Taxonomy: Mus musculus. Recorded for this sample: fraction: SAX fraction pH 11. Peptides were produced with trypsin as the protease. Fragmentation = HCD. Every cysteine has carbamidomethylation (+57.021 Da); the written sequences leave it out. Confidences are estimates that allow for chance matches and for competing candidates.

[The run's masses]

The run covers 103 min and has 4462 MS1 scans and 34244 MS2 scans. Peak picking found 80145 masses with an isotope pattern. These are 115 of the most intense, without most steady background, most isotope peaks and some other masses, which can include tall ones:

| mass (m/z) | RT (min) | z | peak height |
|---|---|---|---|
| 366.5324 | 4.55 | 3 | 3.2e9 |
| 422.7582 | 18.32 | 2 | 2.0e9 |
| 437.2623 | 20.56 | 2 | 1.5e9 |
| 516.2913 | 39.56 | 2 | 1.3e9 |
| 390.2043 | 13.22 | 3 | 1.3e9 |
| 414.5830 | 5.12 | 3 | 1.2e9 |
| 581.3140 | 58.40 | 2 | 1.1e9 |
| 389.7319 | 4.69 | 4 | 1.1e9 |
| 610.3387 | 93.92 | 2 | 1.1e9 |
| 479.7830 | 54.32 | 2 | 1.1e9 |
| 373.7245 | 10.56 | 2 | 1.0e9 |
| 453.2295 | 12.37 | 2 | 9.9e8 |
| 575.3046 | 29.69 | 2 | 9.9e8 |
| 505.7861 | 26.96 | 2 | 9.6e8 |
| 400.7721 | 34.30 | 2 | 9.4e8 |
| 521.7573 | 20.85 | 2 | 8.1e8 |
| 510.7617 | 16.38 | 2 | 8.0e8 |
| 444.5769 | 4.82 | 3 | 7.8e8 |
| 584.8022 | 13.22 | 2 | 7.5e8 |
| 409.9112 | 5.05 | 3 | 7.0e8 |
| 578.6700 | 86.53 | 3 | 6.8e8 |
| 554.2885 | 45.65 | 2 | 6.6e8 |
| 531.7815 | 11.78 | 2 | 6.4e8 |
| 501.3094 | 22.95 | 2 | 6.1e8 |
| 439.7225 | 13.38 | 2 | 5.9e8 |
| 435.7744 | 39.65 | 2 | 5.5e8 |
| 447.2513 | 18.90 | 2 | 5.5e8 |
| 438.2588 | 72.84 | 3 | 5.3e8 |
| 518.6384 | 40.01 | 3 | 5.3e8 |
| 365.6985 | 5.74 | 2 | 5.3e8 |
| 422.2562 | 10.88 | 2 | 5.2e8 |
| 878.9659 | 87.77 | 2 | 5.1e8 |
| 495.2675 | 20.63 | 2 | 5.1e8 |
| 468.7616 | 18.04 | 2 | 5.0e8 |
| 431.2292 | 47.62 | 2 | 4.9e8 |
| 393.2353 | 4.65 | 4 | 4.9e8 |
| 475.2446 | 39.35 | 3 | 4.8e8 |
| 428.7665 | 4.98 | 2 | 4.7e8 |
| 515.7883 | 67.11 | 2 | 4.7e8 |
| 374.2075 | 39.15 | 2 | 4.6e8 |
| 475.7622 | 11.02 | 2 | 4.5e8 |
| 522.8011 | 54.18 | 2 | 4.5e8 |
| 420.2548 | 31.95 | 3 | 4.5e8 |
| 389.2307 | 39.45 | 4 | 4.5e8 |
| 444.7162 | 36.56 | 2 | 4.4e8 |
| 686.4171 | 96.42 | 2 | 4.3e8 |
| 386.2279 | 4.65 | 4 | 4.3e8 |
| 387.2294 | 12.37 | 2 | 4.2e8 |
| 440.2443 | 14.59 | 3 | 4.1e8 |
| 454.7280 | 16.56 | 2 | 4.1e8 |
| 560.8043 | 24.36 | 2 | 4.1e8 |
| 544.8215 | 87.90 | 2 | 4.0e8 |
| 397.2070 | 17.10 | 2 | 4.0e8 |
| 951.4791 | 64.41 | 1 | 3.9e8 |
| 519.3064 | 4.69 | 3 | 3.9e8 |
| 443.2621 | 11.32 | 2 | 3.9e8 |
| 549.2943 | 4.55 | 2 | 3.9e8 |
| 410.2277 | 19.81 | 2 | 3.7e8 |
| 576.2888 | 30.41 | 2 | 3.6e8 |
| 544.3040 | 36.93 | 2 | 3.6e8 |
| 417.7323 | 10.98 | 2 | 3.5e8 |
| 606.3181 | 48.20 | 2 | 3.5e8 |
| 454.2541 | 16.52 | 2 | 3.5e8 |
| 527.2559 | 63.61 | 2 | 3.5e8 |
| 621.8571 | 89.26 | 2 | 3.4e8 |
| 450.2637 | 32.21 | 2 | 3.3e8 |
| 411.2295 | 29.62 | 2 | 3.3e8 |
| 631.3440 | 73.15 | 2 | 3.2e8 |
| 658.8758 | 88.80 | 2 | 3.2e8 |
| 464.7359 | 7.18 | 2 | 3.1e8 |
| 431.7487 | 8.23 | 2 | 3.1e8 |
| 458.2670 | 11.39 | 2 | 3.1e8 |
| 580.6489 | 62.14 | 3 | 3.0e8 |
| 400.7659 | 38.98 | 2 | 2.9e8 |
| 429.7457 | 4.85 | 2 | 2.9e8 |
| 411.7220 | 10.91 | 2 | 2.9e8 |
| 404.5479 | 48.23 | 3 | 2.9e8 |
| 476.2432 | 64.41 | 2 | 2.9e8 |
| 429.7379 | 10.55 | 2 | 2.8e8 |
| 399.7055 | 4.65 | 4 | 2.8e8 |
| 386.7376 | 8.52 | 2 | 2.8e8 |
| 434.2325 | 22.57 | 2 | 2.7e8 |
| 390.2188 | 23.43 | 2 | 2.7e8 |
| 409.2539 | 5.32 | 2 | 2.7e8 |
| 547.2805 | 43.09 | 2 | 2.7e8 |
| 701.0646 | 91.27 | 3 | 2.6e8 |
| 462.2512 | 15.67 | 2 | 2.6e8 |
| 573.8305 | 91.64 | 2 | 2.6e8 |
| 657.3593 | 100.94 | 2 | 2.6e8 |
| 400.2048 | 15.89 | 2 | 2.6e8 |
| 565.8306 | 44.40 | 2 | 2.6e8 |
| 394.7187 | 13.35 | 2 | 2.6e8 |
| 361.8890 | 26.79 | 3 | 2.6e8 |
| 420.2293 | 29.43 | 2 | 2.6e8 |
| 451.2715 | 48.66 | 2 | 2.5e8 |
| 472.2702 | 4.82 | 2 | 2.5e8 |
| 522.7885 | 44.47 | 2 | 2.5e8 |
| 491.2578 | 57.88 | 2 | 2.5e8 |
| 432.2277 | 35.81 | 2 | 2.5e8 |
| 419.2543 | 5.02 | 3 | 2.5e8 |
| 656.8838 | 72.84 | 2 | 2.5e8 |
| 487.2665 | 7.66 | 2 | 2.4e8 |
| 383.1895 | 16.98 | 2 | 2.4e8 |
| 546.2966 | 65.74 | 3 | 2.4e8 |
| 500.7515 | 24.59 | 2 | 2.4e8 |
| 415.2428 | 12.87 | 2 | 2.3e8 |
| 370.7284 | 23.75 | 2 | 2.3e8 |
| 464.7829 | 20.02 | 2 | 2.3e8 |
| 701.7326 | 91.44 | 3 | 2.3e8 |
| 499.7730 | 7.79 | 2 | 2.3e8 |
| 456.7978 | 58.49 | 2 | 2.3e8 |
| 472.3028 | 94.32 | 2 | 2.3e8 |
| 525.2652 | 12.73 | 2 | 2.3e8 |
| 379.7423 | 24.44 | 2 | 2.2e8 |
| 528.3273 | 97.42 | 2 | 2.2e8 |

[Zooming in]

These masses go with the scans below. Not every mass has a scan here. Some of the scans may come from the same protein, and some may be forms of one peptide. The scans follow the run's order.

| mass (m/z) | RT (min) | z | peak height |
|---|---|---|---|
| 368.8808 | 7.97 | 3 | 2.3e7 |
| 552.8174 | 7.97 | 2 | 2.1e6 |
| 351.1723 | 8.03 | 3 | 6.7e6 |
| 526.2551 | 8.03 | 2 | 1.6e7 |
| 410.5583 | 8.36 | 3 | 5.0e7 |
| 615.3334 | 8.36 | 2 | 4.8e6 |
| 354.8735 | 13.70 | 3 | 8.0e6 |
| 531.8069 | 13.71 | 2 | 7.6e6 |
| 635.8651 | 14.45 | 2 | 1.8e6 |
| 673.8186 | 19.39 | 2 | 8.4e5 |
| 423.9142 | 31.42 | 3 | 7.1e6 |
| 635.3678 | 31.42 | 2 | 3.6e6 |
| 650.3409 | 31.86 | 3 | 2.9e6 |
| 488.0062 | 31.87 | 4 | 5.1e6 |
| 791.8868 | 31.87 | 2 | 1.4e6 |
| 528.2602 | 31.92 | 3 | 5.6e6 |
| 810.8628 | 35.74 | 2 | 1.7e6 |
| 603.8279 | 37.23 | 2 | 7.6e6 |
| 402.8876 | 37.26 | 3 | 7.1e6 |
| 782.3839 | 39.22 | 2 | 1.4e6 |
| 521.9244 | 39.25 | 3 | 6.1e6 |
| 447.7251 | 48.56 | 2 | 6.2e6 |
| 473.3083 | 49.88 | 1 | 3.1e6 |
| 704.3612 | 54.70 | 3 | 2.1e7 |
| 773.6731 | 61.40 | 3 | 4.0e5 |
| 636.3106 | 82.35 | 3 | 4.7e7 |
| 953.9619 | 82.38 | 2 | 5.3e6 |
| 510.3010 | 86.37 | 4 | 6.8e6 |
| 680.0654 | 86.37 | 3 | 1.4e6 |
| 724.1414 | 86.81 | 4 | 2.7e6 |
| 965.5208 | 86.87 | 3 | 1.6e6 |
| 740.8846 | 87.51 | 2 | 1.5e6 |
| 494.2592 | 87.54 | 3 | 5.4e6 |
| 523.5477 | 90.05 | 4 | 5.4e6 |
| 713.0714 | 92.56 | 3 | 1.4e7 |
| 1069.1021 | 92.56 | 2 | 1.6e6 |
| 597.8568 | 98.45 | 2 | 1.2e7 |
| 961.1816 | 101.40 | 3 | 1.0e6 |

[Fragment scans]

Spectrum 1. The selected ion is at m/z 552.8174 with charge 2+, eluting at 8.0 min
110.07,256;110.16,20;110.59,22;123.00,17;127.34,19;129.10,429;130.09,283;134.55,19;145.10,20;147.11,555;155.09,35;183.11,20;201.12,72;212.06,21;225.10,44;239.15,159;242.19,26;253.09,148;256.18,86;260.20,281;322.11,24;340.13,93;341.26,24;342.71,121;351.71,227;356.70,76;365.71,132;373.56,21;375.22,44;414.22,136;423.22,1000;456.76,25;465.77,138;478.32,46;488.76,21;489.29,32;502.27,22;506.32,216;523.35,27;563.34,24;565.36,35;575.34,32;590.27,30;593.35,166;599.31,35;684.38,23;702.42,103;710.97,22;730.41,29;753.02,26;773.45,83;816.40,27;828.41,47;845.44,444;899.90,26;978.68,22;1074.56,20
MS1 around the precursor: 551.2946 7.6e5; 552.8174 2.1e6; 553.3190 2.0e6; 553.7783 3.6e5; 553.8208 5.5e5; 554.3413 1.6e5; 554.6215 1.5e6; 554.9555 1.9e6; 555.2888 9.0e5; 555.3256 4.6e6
Peak annotations: 110.07 -> Imm-H; 129.10 -> y1-H2O; 130.09 -> y1-NH3; 147.11 -> y1; 225.10 -> int. HS; 239.15 -> b2-NH3; 242.19 -> y2-H2O; 253.09 -> int. HD; 256.18 -> b2; 260.20 -> y2; 322.11 -> int. SHD-H2O; 340.13 -> int. SHD; 341.26 -> a3; 356.70 -> b6-H2O++; 365.71 -> b6++; 375.22 -> y3; 414.22 -> b7-H2O++; 423.22 -> b7++; 478.32 -> a4; 489.29 -> b4-NH3; 506.32 -> b4; 565.36 -> a5; 575.34 -> b5-H2O; 593.35 -> b5; 599.31 -> y5; 702.42 -> a6; 730.41 -> b6; 828.41 -> b7-NH3; 845.44 -> b7
Best hit: VRLHSHDIK (99%)

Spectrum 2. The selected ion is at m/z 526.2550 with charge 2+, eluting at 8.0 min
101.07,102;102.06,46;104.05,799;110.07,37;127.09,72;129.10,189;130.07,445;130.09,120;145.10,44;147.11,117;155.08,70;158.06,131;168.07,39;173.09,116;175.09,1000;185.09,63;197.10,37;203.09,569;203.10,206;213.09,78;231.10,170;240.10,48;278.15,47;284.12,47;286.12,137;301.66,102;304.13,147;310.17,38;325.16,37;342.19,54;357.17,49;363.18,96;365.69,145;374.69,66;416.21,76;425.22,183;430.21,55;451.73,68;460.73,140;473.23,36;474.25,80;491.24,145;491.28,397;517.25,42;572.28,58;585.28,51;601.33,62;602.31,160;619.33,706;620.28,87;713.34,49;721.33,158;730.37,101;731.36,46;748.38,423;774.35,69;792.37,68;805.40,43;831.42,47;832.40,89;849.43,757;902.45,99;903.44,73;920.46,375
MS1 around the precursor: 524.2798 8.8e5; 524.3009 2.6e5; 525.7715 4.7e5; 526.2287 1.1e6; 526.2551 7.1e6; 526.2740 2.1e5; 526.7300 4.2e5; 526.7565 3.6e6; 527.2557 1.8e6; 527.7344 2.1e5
Peak annotations: 101.07 -> Imm-Q; 102.06 -> Imm-E; 104.05 -> Imm-M; 129.10 -> y1-H2O; 130.09 -> y1-NH3; 145.10 -> int. AT-CO; 147.11 -> y1; 155.08 -> int. AT-H2O; 173.09 -> int. AT; 175.09 -> a2; 203.09 -> b2; 203.10 -> int. TE-CO; 213.09 -> int. TE-H2O; 231.10 -> int. TE; 278.15 -> y2; 286.12 -> b3-H2O; 301.66 -> y5-NH3++; 304.13 -> b3; 310.17 -> y5++; 342.19 -> int. QGR; 365.69 -> y6-H2O++; 374.69 -> y6++; 416.21 -> y7-H2O++; 425.22 -> y7++; 451.73 -> y8-H2O++; 460.73 -> y8++; 473.23 -> int. QGRM; 474.25 -> y4-NH3; 491.28 -> y4; 517.25 -> precursor-H2O++; 602.31 -> y5-NH3; 619.33 -> y5; 730.37 -> y6-H2O; 731.36 -> y6-NH3; 748.38 -> y6; 774.35 -> b7; 831.42 -> y7-H2O; 832.40 -> y7-NH3; 849.43 -> y7; 902.45 -> y8-H2O; 903.44 -> y8-NH3; 920.46 -> y8
Best hit: MATEQGRMK (99%)

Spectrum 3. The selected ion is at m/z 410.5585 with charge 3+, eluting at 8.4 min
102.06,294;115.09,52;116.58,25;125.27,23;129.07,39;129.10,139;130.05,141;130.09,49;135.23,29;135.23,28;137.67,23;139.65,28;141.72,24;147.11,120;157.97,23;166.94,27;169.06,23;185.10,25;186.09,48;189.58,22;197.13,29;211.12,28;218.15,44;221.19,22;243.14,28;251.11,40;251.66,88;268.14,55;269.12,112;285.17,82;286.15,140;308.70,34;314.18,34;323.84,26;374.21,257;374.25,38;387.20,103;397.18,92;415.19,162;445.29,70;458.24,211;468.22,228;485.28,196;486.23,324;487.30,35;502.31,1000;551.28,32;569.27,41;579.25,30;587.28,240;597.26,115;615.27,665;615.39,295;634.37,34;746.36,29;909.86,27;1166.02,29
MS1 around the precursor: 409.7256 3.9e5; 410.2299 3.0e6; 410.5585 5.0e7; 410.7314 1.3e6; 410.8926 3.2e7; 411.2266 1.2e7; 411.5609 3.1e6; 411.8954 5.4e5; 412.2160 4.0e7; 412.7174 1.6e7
Peak annotations: 102.06 -> a1; 129.07 -> int. GA; 129.10 -> y1-H2O; 130.09 -> y1-NH3; 147.11 -> y1; 218.15 -> y2; 243.14 -> y5-NH3++; 251.66 -> y5++; 268.14 -> b2-H2O; 269.12 -> b2-NH3; 285.17 -> int. GAR; 286.15 -> b2; 374.25 -> y3; 387.20 -> a3; 397.18 -> b3-H2O; 415.19 -> b3; 445.29 -> y4; 458.24 -> a4; 468.22 -> b4-H2O; 485.28 -> y5-NH3; 486.23 -> b4; 502.31 -> y5; 587.28 -> a5; 597.26 -> b5-H2O; 615.27 -> b5; 615.39 -> y6
Best hit: EREAELGARAK (99%)

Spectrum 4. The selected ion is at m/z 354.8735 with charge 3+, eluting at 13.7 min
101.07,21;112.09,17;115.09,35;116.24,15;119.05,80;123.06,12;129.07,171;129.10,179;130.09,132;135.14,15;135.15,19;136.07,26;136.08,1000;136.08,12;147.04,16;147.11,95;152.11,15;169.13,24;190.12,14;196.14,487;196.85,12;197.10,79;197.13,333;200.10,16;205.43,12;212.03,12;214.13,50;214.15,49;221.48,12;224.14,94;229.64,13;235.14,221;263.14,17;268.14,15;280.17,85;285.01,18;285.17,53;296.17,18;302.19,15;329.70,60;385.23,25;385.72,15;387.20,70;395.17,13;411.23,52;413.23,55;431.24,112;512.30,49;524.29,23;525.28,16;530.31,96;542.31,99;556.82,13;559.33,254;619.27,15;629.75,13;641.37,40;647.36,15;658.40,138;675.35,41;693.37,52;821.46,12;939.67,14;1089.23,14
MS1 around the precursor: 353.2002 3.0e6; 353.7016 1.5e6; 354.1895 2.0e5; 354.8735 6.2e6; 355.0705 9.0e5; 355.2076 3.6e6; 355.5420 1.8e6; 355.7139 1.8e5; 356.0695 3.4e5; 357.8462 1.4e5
Peak annotations: 101.07 -> a1; 112.09 -> Imm-R-NH3; 129.10 -> y1-H2O; 130.09 -> y1-NH3; 136.08 -> Imm-Y; 147.11 -> y1; 200.10 -> int. AQ; 214.13 -> int. GR; 214.15 -> a2; 224.14 -> b2-H2O; 235.14 -> int. YV-CO; 263.14 -> int. YV; 280.17 -> y5++; 285.17 -> int. GRA; 329.70 -> y6++; 385.72 -> b7-H2O++; 387.20 -> b3-H2O; 411.23 -> y7++; 413.23 -> int. GRAQ; 542.31 -> y5-NH3; 559.33 -> y5; 641.37 -> y6-NH3; 658.40 -> y6; 821.46 -> y7
Best hit: QIYVGRAQK (99%)

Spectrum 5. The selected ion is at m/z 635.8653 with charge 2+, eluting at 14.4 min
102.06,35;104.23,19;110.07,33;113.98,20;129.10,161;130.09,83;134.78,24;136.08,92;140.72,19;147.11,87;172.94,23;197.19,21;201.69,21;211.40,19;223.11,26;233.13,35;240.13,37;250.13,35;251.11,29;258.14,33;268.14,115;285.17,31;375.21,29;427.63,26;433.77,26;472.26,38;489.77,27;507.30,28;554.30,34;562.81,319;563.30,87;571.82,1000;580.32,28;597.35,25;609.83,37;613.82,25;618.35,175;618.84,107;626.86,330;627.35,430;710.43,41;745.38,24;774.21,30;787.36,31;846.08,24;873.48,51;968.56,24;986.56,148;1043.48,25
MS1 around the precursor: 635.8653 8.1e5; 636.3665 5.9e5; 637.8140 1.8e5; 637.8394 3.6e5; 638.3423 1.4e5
Peak annotations: 102.06 -> Imm-E; 129.10 -> y1-H2O; 130.09 -> y1-NH3; 147.11 -> y1; 258.14 -> y2-H2O; 268.14 -> b2-NH3; 285.17 -> b2; 433.77 -> b7++; 489.77 -> b8-NH3++; 554.30 -> b9-NH3++; 562.81 -> b9++; 580.32 -> b5-NH3; 597.35 -> b5; 626.86 -> precursor-H2O++; 627.35 -> precursor-NH3++; 710.43 -> b6; 873.48 -> y7; 968.56 -> y8-H2O; 986.56 -> y8
Best hit: QRLAQIREEK (99%)

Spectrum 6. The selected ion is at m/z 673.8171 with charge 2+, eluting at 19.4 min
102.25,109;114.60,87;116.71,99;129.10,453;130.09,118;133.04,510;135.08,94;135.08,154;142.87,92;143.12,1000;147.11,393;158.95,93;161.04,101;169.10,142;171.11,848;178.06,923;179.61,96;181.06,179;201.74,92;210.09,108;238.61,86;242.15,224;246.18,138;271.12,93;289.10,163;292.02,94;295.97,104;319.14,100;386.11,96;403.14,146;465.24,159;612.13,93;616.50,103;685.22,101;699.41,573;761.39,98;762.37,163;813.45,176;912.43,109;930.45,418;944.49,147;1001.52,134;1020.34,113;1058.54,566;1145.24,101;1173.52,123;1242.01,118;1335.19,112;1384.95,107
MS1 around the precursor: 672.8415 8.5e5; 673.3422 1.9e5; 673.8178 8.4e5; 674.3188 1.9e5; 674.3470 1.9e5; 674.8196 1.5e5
Peak annotations: 129.10 -> y1-H2O; 130.09 -> y1-NH3; 133.04 -> a1; 147.11 -> y1; 246.18 -> y2; 289.10 -> b2; 386.11 -> b4-NH3; 403.14 -> b4; 699.41 -> y6; 813.45 -> y7; 944.49 -> y8; 1001.52 -> y9; 1058.54 -> y10
Best hit: CQGGMNPAREVK (99%)

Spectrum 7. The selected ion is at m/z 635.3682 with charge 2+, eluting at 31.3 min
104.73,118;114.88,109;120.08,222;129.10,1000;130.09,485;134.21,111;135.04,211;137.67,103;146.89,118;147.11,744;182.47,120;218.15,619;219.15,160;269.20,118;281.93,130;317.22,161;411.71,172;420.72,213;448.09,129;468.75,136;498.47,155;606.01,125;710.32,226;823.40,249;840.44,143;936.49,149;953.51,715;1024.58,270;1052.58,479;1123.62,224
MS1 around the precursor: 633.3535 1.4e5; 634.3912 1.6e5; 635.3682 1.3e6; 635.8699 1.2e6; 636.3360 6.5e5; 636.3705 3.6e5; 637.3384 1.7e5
Peak annotations: 129.10 -> y1-H2O; 130.09 -> y1-NH3; 147.11 -> y1; 218.15 -> y2; 317.22 -> y3; 411.71 -> b7-H2O++; 420.72 -> b7++; 468.75 -> b8-NH3++; 710.32 -> b6-NH3; 823.40 -> b7-NH3; 840.44 -> b7; 936.49 -> b8-NH3; 953.51 -> b8; 1024.58 -> a9; 1052.58 -> b9; 1123.62 -> b10
Best hit: QNAERQLLVAK (90%)

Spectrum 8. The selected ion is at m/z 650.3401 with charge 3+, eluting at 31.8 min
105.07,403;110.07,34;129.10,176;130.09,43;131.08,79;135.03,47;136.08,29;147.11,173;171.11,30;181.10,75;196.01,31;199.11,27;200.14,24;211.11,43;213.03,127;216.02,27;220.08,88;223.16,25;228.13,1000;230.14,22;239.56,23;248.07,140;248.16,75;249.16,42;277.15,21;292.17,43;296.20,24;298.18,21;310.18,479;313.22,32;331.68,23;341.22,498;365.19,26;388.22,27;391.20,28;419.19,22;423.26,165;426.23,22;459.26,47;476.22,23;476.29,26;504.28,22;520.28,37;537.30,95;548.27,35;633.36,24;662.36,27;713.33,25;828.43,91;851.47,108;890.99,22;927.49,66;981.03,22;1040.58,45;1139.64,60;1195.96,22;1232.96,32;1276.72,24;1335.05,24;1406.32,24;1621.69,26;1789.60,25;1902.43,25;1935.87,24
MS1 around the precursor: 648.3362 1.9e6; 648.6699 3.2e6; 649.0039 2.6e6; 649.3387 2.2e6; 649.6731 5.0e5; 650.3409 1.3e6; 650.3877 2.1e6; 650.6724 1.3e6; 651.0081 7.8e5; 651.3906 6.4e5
Peak annotations: 110.07 -> Imm-H; 129.10 -> y1-H2O; 130.09 -> y1-NH3; 147.11 -> y1; 220.08 -> a2; 248.07 -> b2; 248.16 -> y2; 828.43 -> y7; 851.47 -> y15++; 927.49 -> y8; 1040.58 -> y9; 1139.64 -> y10; 1276.72 -> y11
Best hit: SCPTVQHVLVAHRTDTK (99%)

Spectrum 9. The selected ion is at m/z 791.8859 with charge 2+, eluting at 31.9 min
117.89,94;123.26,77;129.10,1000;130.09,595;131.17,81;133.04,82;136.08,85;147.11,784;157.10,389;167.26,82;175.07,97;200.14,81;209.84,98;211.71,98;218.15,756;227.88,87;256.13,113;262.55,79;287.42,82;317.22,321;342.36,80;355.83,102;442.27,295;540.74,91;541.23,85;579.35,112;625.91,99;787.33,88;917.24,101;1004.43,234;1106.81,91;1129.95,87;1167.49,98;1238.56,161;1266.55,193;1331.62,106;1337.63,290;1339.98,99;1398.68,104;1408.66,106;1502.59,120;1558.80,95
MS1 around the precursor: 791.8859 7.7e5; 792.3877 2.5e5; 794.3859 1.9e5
Peak annotations: 129.10 -> y1-H2O; 130.09 -> y1-NH3; 133.04 -> Imm-C(cam); 136.08 -> Imm-Y; 147.11 -> y1; 175.07 -> b2; 200.14 -> y2-H2O; 218.15 -> y2; 256.13 -> b3-H2O; 317.22 -> y3; 579.35 -> y5; 1004.43 -> b9; 1167.49 -> b10; 1238.56 -> a11; 1266.55 -> b11
Best hit: SSVCQNGRDYVVAK (90%)

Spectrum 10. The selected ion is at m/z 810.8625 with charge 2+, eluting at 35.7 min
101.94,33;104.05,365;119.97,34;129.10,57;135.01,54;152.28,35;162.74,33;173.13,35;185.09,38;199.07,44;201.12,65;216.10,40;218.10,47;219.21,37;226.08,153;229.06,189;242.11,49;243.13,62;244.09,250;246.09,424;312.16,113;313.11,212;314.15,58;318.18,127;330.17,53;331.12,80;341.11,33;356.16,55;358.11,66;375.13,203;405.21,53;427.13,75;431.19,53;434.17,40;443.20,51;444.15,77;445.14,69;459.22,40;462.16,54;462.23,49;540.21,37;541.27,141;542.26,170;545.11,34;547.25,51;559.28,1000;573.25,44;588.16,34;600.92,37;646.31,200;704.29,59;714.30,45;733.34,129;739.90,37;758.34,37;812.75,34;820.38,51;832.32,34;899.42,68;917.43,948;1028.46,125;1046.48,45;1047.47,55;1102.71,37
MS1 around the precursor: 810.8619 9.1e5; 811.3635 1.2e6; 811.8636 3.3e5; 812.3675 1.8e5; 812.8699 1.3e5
Peak annotations: 104.05 -> Imm-M; 129.10 -> y1-H2O; 173.13 -> int. SL-CO; 185.09 -> int. PS; 201.12 -> int. SL; 216.10 -> int. NE-CO; 218.10 -> a2; 226.08 -> int. NE-H2O; 229.06 -> b2-NH3; 242.11 -> int. SPG; 243.13 -> int. LE; 244.09 -> int. NE; 246.09 -> b2; 312.16 -> int. ESL-H2O; 313.11 -> int. NES-H2O; 318.18 -> y3; 330.17 -> int. ESL; 331.12 -> int. NES; 356.16 -> int. PGSN; 358.11 -> b3-NH3; 375.13 -> b3; 405.21 -> y4; 434.17 -> a4; 444.15 -> b4-H2O; 445.14 -> b4-NH3; 459.22 -> y10++; 462.16 -> b4; 462.23 -> y5; 541.27 -> y6-H2O; 542.26 -> y6-NH3; 559.28 -> y6; 646.31 -> y7; 704.29 -> b6; 733.34 -> y8; 820.38 -> y9; 899.42 -> y10-H2O; 917.43 -> y10; 1028.46 -> y11-H2O; 1046.48 -> y11
Best hit: MNESLEPSSSPGSNGK (99%)

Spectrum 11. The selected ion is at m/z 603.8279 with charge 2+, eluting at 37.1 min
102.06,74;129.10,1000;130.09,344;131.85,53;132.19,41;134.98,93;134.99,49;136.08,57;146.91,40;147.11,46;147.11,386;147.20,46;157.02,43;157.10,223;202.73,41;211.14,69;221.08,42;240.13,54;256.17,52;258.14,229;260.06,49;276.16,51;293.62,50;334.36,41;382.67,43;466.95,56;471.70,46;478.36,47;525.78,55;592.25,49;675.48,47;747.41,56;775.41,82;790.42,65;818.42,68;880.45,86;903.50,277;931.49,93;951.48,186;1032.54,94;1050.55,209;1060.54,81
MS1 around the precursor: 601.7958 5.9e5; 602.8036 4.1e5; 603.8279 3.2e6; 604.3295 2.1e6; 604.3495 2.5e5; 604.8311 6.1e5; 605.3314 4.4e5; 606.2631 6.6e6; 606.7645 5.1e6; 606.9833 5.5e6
Peak annotations: 102.06 -> Imm-E; 129.10 -> a2; 130.09 -> y1-NH3; 136.08 -> Imm-Y; 147.11 -> y1; 157.10 -> b2; 256.17 -> b3; 258.14 -> y2-H2O; 276.16 -> y2; 525.78 -> y9++; 747.41 -> y6-H2O; 790.42 -> a8; 818.42 -> b8; 880.45 -> y7; 903.50 -> a9; 931.49 -> b9; 951.48 -> y8; 1032.54 -> y9-H2O; 1050.55 -> y9; 1060.54 -> b10
Best hit: GVVADRGYLEK (99%)

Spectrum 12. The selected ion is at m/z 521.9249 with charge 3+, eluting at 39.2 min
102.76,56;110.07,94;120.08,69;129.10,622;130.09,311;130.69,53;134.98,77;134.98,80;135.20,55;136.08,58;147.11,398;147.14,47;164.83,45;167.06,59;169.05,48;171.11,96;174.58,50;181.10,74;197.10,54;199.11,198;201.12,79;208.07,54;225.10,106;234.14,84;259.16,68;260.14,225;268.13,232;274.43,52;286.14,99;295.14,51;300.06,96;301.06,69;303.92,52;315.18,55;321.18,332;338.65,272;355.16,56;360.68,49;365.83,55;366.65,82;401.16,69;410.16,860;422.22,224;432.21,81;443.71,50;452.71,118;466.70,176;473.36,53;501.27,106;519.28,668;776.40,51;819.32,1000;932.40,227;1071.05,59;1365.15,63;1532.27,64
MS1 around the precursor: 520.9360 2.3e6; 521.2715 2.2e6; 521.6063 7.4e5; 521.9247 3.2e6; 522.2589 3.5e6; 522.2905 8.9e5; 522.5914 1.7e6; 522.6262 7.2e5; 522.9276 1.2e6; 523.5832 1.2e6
Peak annotations: 110.07 -> Imm-H; 129.10 -> y1-H2O; 130.09 -> y1-NH3; 136.08 -> Imm-Y; 147.11 -> y1; 171.11 -> int. PT-CO; 181.10 -> int. PT-H2O; 197.10 -> a2; 199.11 -> int. PT; 225.10 -> b2; 234.14 -> y2; 260.14 -> y5++; 268.13 -> int. PTS-H2O; 286.14 -> int. PTS; 321.18 -> y3; 401.16 -> b6-H2O++; 410.16 -> b6++; 422.22 -> y4; 466.70 -> b7++; 501.27 -> y5-H2O; 519.28 -> y5; 819.32 -> b6; 932.40 -> b7
Best hit: SHRCYDLIPTSSK (99%)

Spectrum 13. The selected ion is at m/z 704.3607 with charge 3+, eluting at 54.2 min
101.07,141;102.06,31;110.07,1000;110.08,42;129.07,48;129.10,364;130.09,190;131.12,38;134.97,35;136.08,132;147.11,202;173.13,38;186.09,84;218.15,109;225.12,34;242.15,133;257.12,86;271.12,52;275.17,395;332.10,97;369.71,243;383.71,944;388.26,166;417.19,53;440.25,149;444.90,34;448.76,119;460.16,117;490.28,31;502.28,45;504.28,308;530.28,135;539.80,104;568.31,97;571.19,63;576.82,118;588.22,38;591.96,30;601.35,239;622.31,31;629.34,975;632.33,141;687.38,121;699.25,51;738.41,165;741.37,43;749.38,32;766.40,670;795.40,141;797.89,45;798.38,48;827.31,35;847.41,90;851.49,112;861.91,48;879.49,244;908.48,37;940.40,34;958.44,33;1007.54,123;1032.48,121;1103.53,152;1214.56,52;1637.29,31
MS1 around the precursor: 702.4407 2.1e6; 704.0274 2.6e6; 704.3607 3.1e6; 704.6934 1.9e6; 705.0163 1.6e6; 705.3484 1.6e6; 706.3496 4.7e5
Peak annotations: no assignments
Best hit: unidentified

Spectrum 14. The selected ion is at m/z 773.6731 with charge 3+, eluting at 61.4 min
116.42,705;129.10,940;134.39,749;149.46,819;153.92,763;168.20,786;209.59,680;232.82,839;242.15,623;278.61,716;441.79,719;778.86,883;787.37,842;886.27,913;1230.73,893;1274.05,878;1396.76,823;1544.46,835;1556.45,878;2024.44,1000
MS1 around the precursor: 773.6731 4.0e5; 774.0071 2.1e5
Peak annotations: no assignments
Best hit: not identified

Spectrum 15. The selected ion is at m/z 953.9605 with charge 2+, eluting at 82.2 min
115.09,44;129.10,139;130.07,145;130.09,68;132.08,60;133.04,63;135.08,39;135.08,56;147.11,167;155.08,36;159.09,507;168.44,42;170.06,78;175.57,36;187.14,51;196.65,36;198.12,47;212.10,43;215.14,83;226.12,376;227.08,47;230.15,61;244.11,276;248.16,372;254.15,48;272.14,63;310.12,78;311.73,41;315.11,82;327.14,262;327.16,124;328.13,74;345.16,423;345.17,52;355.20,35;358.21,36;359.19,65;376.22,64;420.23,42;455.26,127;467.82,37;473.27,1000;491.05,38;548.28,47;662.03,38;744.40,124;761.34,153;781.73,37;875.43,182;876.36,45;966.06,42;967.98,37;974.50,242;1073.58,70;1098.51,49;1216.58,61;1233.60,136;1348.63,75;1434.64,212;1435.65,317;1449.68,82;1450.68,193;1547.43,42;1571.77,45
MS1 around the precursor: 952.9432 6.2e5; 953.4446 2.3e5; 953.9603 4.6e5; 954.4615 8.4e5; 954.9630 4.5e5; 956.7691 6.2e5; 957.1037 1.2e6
Peak annotations: 129.10 -> y1-H2O; 130.09 -> y1-NH3; 133.04 -> Imm-C(cam); 147.11 -> y1; 159.09 -> Imm-W; 187.14 -> int. TL-CO; 198.12 -> int. PQ-CO; 215.14 -> int. TL; 226.12 -> int. PQ; 230.15 -> y2-H2O; 244.11 -> b2; 248.16 -> y2; 272.14 -> int. RD; 327.14 -> b3-H2O; 327.16 -> int. PQT; 345.16 -> b3; 358.21 -> y3-H2O; 359.19 -> y3-NH3; 376.22 -> y3; 455.26 -> y4-H2O; 473.27 -> y4; 744.40 -> y6; 875.43 -> y7; 974.50 -> y8; 1073.58 -> y9; 1216.58 -> y10-NH3; 1233.60 -> y10; 1348.63 -> y11; 1434.64 -> b12; 1435.65 -> b12 iso1; 1449.68 -> y12
Best hit: WGTLTDCVVMRDPQTK (99%)

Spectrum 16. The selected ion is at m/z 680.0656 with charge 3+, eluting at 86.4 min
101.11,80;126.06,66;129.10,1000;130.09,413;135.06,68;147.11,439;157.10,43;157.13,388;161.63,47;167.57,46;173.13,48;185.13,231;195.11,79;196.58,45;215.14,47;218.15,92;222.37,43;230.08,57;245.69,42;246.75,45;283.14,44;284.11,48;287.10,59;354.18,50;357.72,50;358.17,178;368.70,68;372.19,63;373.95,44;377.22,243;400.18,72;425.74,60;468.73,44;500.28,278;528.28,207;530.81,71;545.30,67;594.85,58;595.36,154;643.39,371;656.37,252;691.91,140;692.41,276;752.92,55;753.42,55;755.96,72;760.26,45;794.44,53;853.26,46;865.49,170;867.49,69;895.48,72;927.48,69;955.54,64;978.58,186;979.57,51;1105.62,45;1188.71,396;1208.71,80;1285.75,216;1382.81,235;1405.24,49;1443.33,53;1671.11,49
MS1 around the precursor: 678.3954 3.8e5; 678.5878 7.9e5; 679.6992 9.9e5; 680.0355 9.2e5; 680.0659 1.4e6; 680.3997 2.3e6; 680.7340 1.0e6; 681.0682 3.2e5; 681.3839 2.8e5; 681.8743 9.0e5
Peak annotations: 101.11 -> a1; 129.10 -> y1-H2O; 130.09 -> y1-NH3; 147.11 -> y1; 195.11 -> int. PP; 230.08 -> int. GGD; 287.10 -> int. GGDG; 358.17 -> b4; 368.70 -> b8-NH3++; 377.22 -> b8++; 425.74 -> b9++; 500.28 -> a6; 528.28 -> b6; 530.81 -> b11++; 594.85 -> y11++; 643.39 -> y12++; 656.37 -> b7; 691.91 -> y13++; 753.42 -> b8; 755.96 -> y14++; 865.49 -> y8; 955.54 -> y19++; 978.58 -> y9; 1188.71 -> y11; 1285.75 -> y12; 1382.81 -> y13
Best hit: KGGDGIKPPPIIGRFGTSLK (90%)

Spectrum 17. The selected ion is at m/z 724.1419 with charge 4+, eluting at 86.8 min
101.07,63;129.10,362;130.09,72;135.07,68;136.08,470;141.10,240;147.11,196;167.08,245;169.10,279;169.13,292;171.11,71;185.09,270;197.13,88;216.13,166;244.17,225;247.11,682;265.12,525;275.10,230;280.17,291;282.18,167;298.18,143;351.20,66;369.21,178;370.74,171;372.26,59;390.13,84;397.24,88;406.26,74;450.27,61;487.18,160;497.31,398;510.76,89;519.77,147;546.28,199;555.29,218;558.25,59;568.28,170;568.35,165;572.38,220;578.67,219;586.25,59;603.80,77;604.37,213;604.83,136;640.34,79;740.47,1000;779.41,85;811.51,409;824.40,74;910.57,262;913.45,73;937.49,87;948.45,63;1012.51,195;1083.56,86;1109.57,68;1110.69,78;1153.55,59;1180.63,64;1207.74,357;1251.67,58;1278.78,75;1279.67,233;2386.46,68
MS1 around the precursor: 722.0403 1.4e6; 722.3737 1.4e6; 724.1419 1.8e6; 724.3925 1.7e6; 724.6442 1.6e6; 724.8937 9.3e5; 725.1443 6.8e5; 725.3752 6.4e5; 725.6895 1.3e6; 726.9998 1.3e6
Peak annotations: 101.07 -> Imm-Q; 129.10 -> y1-H2O; 130.09 -> y1-NH3; 136.08 -> Imm-Y; 141.10 -> int. AP-CO; 147.11 -> y1; 167.08 -> int. PS-H2O; 169.10 -> int. AP; 169.13 -> int. PV-CO; 171.11 -> int. VA; 185.09 -> int. PS; 197.13 -> int. PV; 216.13 -> int. SK; 244.17 -> y2; 265.12 -> a2; 275.10 -> b2-H2O; 280.17 -> int. PSL-H2O; 282.18 -> int. PAL; 298.18 -> int. PSL; 369.21 -> int. APSL; 370.74 -> y7++; 372.26 -> y3; 390.13 -> b3-H2O; 397.24 -> int. PSLV; 406.26 -> y8++; 487.18 -> b4-H2O; 497.31 -> int. PALSK; 572.38 -> y5; 586.25 -> b5-H2O; 604.37 -> y12++; 740.47 -> y7; 811.51 -> y8; 910.57 -> y9; 1110.69 -> y11; 1207.74 -> y12; 1278.78 -> y13
Best hit: EYDPVAARQGQETAVAPSLVAPALSKPK (90%)

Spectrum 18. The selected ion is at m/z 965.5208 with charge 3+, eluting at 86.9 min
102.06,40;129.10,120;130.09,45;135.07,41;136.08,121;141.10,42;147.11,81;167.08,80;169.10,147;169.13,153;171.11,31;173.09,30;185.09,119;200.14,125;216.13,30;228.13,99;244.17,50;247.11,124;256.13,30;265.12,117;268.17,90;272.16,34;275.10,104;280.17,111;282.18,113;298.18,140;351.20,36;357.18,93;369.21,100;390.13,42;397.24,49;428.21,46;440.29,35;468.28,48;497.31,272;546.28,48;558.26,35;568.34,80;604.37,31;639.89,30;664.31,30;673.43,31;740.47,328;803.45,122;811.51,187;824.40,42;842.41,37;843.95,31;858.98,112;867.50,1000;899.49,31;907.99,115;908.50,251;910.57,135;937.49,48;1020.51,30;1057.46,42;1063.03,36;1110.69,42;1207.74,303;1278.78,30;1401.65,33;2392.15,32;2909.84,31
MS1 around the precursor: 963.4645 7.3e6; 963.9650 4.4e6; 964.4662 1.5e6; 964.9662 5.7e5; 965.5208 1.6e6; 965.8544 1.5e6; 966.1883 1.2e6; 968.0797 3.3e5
Peak annotations: 102.06 -> a1; 129.10 -> y1-H2O; 130.09 -> y1-NH3; 136.08 -> Imm-Y; 147.11 -> y1; 244.17 -> y2; 256.13 -> int. APS; 265.12 -> a2; 268.17 -> int. PVA; 272.16 -> int. TAV; 275.10 -> b2-H2O; 280.17 -> int. PSL-H2O; 282.18 -> int. PAL; 298.18 -> int. PSL; 369.21 -> int. APSL; 390.13 -> b3-H2O; 397.24 -> int. PSLV; 468.28 -> int. PSLVA; 497.31 -> int. PALSK; 604.37 -> y12++; 639.89 -> y13++; 740.47 -> y7; 811.51 -> y8; 910.57 -> y9; 1110.69 -> y11; 1207.74 -> y12; 1278.78 -> y13
Best hit: EYDPVAARQGQETAVAPSLVAPALSKPK selected as M+1 (90%)

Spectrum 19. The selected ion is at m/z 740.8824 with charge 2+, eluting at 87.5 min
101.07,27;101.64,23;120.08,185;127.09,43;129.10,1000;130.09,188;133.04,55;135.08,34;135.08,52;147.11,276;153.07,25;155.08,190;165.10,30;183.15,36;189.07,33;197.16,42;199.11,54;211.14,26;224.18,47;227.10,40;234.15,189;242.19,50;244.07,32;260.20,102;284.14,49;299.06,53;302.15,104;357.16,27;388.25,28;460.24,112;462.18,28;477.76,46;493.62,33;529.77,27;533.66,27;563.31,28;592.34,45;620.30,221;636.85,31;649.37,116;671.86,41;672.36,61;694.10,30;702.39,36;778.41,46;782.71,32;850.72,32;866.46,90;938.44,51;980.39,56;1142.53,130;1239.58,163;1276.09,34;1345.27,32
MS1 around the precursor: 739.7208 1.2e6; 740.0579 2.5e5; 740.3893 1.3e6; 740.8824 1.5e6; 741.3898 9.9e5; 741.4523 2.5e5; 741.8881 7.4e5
Peak annotations: 101.07 -> Imm-Q; 120.08 -> Imm-F; 129.10 -> y1-H2O; 130.09 -> y1-NH3; 133.04 -> Imm-C(cam); 147.11 -> y1; 224.18 -> b2-H2O; 242.19 -> b2; 260.20 -> y2; 302.15 -> int. PGF; 388.25 -> y3; 462.18 -> int. PGFC; 592.34 -> y5; 620.30 -> y11++; 649.37 -> y6; 778.41 -> y7; 938.44 -> y8; 1142.53 -> y10; 1239.58 -> y11
Best hit: KIPGFCEGGFQIK (99%)

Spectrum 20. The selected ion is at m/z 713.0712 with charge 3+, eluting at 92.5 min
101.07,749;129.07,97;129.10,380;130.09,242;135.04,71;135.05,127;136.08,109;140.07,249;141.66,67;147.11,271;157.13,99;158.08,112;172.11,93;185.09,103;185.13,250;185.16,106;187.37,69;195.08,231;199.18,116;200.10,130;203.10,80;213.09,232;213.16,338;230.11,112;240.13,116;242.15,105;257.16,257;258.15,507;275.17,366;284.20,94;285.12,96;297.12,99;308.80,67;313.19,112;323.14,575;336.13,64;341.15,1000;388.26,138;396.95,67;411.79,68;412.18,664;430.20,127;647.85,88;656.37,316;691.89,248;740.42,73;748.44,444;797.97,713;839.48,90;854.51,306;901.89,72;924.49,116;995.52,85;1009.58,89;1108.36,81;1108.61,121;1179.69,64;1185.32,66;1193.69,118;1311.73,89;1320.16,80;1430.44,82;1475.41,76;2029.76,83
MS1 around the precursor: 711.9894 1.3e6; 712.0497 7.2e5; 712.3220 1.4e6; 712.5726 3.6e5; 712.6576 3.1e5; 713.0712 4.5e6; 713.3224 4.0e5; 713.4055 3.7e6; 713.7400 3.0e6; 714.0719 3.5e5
Peak annotations: 101.07 -> Imm-Q; 129.10 -> y1-H2O; 130.09 -> y1-NH3; 147.11 -> y1; 157.13 -> int. AL-CO; 172.11 -> int. QA-CO; 185.13 -> int. AL; 185.16 -> int. LV-CO; 200.10 -> int. QA; 203.10 -> a2; 213.09 -> b2-H2O; 213.16 -> int. LV; 230.11 -> int. TQ; 242.15 -> int. QI; 257.16 -> y2-H2O; 258.15 -> y2-NH3; 275.17 -> y2; 284.20 -> int. ALV; 313.19 -> int. QAL; 341.15 -> b3-H2O; 388.26 -> y3; 412.18 -> b4-H2O; 430.20 -> b4; 647.85 -> y11-NH3++; 656.37 -> y11++; 691.89 -> y12++; 748.44 -> y13++; 797.97 -> y14++; 854.51 -> y15++; 1311.73 -> y11
Best hit: ETQALVLAPTRELAQQIQK (90%)

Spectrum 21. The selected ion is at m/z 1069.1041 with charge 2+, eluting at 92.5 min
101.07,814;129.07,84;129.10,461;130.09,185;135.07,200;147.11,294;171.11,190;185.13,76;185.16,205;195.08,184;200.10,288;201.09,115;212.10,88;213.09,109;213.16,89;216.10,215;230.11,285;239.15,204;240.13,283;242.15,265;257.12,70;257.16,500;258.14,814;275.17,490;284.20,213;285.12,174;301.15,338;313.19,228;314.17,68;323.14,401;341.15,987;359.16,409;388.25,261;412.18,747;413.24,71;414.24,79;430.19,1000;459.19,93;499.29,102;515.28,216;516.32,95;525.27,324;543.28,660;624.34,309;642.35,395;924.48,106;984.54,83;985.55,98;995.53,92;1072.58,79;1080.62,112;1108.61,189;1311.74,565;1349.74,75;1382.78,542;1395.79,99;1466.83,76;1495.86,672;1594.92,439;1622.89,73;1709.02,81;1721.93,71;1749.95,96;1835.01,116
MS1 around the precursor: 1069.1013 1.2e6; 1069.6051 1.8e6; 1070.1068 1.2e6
Same neutral mass as scan 20, at another charge and at about the same time. Shared peaks include scan 20's b4, y1, y2, y3 and y11.
Peak annotations: 101.07 -> Imm-Q; 129.10 -> y1-H2O; 130.09 -> y1-NH3; 147.11 -> y1; 185.13 -> int. AL; 185.16 -> int. LV-CO; 200.10 -> int. QA; 212.10 -> int. TQ-H2O; 213.09 -> b2-H2O; 213.16 -> int. LV; 230.11 -> int. TQ; 242.15 -> int. QI; 257.12 -> int. QQ; 257.16 -> y2-H2O; 258.14 -> y2-NH3; 275.17 -> y2; 284.20 -> int. ALV; 301.15 -> int. TQA; 313.19 -> int. QAL; 314.17 -> int. ELA; 341.15 -> b3-H2O; 359.16 -> b3; 388.25 -> y3; 412.18 -> b4-H2O; 414.24 -> int. TQAL; 430.19 -> b4; 499.29 -> y4-NH3; 515.28 -> a5; 516.32 -> y4; 525.27 -> b5-H2O; 543.28 -> b5; 624.34 -> b6-H2O; 642.35 -> b6; 1311.74 -> y11; 1382.78 -> y12; 1495.86 -> y13; 1594.92 -> y14; 1749.95 -> b16
Best hit: ETQALVLAPTRELAQQIQK (99%)

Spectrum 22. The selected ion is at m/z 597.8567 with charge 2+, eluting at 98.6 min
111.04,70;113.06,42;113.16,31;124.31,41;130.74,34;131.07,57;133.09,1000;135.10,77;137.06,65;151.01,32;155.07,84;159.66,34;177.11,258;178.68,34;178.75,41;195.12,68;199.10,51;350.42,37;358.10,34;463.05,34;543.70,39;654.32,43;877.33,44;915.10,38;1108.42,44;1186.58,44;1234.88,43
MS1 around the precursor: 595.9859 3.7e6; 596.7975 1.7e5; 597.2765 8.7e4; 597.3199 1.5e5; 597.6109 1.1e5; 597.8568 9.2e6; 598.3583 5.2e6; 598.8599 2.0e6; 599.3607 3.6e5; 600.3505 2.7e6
Peak annotations: no assignments
Best hit: no confident match

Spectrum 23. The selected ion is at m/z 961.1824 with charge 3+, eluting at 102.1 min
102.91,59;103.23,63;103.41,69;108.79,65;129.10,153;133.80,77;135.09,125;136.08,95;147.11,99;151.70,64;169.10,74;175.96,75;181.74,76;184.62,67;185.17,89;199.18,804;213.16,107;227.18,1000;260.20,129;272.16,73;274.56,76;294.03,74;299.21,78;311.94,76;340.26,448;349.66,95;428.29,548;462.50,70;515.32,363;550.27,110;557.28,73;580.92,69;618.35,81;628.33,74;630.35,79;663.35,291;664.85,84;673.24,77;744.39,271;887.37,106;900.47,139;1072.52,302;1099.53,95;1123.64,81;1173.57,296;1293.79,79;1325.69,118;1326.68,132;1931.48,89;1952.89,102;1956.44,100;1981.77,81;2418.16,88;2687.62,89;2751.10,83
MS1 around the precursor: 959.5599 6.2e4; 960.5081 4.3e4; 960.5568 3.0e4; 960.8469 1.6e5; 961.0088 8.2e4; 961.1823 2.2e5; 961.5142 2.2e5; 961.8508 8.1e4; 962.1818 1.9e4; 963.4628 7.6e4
Peak annotations: 129.10 -> y1-H2O; 147.11 -> y1; 169.10 -> int. PA; 185.17 -> int. IV-CO; 199.18 -> a2; 213.16 -> int. IV; 227.18 -> b2; 260.20 -> y2; 272.16 -> int. AVT; 340.26 -> b3; 428.29 -> y4; 515.32 -> y5; 630.35 -> y6; 663.35 -> b12++; 744.39 -> y7; 900.47 -> y9; 1072.52 -> y11; 1173.57 -> y12; 1325.69 -> b12; 1326.68 -> b12 iso1
Best hit: LIIVEGCQRQGAIVAVTGDGVNDSPALK selected as M+1 (90%)

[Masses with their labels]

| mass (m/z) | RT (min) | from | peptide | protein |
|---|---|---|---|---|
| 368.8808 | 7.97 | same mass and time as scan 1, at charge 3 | VRLHSHDIK | Sdf2l1 |
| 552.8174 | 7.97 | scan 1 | VRLHSHDIK | Sdf2l1 |
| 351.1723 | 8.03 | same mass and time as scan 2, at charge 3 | MATEQGRMK | Lta4h |
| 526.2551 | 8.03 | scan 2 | MATEQGRMK | Lta4h |
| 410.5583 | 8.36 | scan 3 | EREAELGARAK | Pabpc1 |
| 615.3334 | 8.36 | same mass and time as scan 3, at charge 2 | EREAELGARAK | Pabpc1 |
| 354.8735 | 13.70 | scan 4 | QIYVGRAQK | Pabpc1 |
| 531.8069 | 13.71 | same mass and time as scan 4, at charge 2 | QIYVGRAQK | Pabpc1 |
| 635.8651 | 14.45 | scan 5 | QRLAQIREEK | Dync1i2 (or a close relative) |
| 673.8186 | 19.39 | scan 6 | CQGGMNPAREVK | Sort1 |
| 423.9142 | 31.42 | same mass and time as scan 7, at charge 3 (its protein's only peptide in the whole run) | QNAERQLLVAK | Stim1 (rests on one peptide) |
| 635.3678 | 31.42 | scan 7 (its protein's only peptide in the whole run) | QNAERQLLVAK | Stim1 (rests on one peptide) |
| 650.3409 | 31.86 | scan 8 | SCPTVQHVLVAHRTDTK | Acss1 |
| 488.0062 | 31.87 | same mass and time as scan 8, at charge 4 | SCPTVQHVLVAHRTDTK | Acss1 |
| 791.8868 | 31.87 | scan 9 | SSVCQNGRDYVVAK | Sort1 |
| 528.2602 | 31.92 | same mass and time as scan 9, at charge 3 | SSVCQNGRDYVVAK | Sort1 |
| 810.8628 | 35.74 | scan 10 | MNESLEPSSSPGSNGK | Rab3d |
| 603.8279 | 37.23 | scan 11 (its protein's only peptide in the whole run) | GVVADRGYLEK | Sec1 (or a close relative) (rests on one peptide) |
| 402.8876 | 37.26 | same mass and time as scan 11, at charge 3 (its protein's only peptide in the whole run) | GVVADRGYLEK | Sec1 (or a close relative) (rests on one peptide) |
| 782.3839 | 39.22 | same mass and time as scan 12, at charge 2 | SHRCYDLIPTSSK | Prkag1 |
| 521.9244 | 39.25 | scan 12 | SHRCYDLIPTSSK | Prkag1 |
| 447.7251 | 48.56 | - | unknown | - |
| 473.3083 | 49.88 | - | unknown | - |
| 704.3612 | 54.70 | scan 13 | unknown | - |
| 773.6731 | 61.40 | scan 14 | unknown | - |
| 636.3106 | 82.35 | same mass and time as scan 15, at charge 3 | WGTLTDCVVMRDPQTK | Hnrnpa3 |
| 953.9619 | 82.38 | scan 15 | WGTLTDCVVMRDPQTK | Hnrnpa3 |
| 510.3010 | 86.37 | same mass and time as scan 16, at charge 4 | KGGDGIKPPPIIGRFGTSLK | Ola1 |
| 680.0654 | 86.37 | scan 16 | KGGDGIKPPPIIGRFGTSLK | Ola1 |
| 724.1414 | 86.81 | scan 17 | EYDPVAARQGQETAVAPSLVAPALSKPK | Mapre1 |
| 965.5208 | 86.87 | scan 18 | EYDPVAARQGQETAVAPSLVAPALSKPK selected as M+1 | Mapre1 |
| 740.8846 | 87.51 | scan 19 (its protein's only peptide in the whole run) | KIPGFCEGGFQIK | Serinc3 (rests on one peptide) |
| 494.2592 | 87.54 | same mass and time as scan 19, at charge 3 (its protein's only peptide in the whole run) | KIPGFCEGGFQIK | Serinc3 (rests on one peptide) |
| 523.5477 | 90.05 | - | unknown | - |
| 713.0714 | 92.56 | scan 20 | ETQALVLAPTRELAQQIQK | Eif4a2 |
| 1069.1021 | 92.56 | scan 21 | ETQALVLAPTRELAQQIQK | Eif4a2 |
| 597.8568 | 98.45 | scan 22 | unknown | - |
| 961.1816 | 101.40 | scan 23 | LIIVEGCQRQGAIVAVTGDGVNDSPALK selected as M+1 | Atp1a1 (or a close relative) |

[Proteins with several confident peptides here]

- Scans 3 and 4: 2 peptides of Polyadenylate-binding protein 1 (Pabpc1, P29341). These scans cover residues 178-188 and 260-268 of its 636 residues.
- Scans 6 and 9: 2 peptides of Sortilin (Sort1, Q6PHU5). These scans cover residues 646-659 and 721-732 of its 825 residues.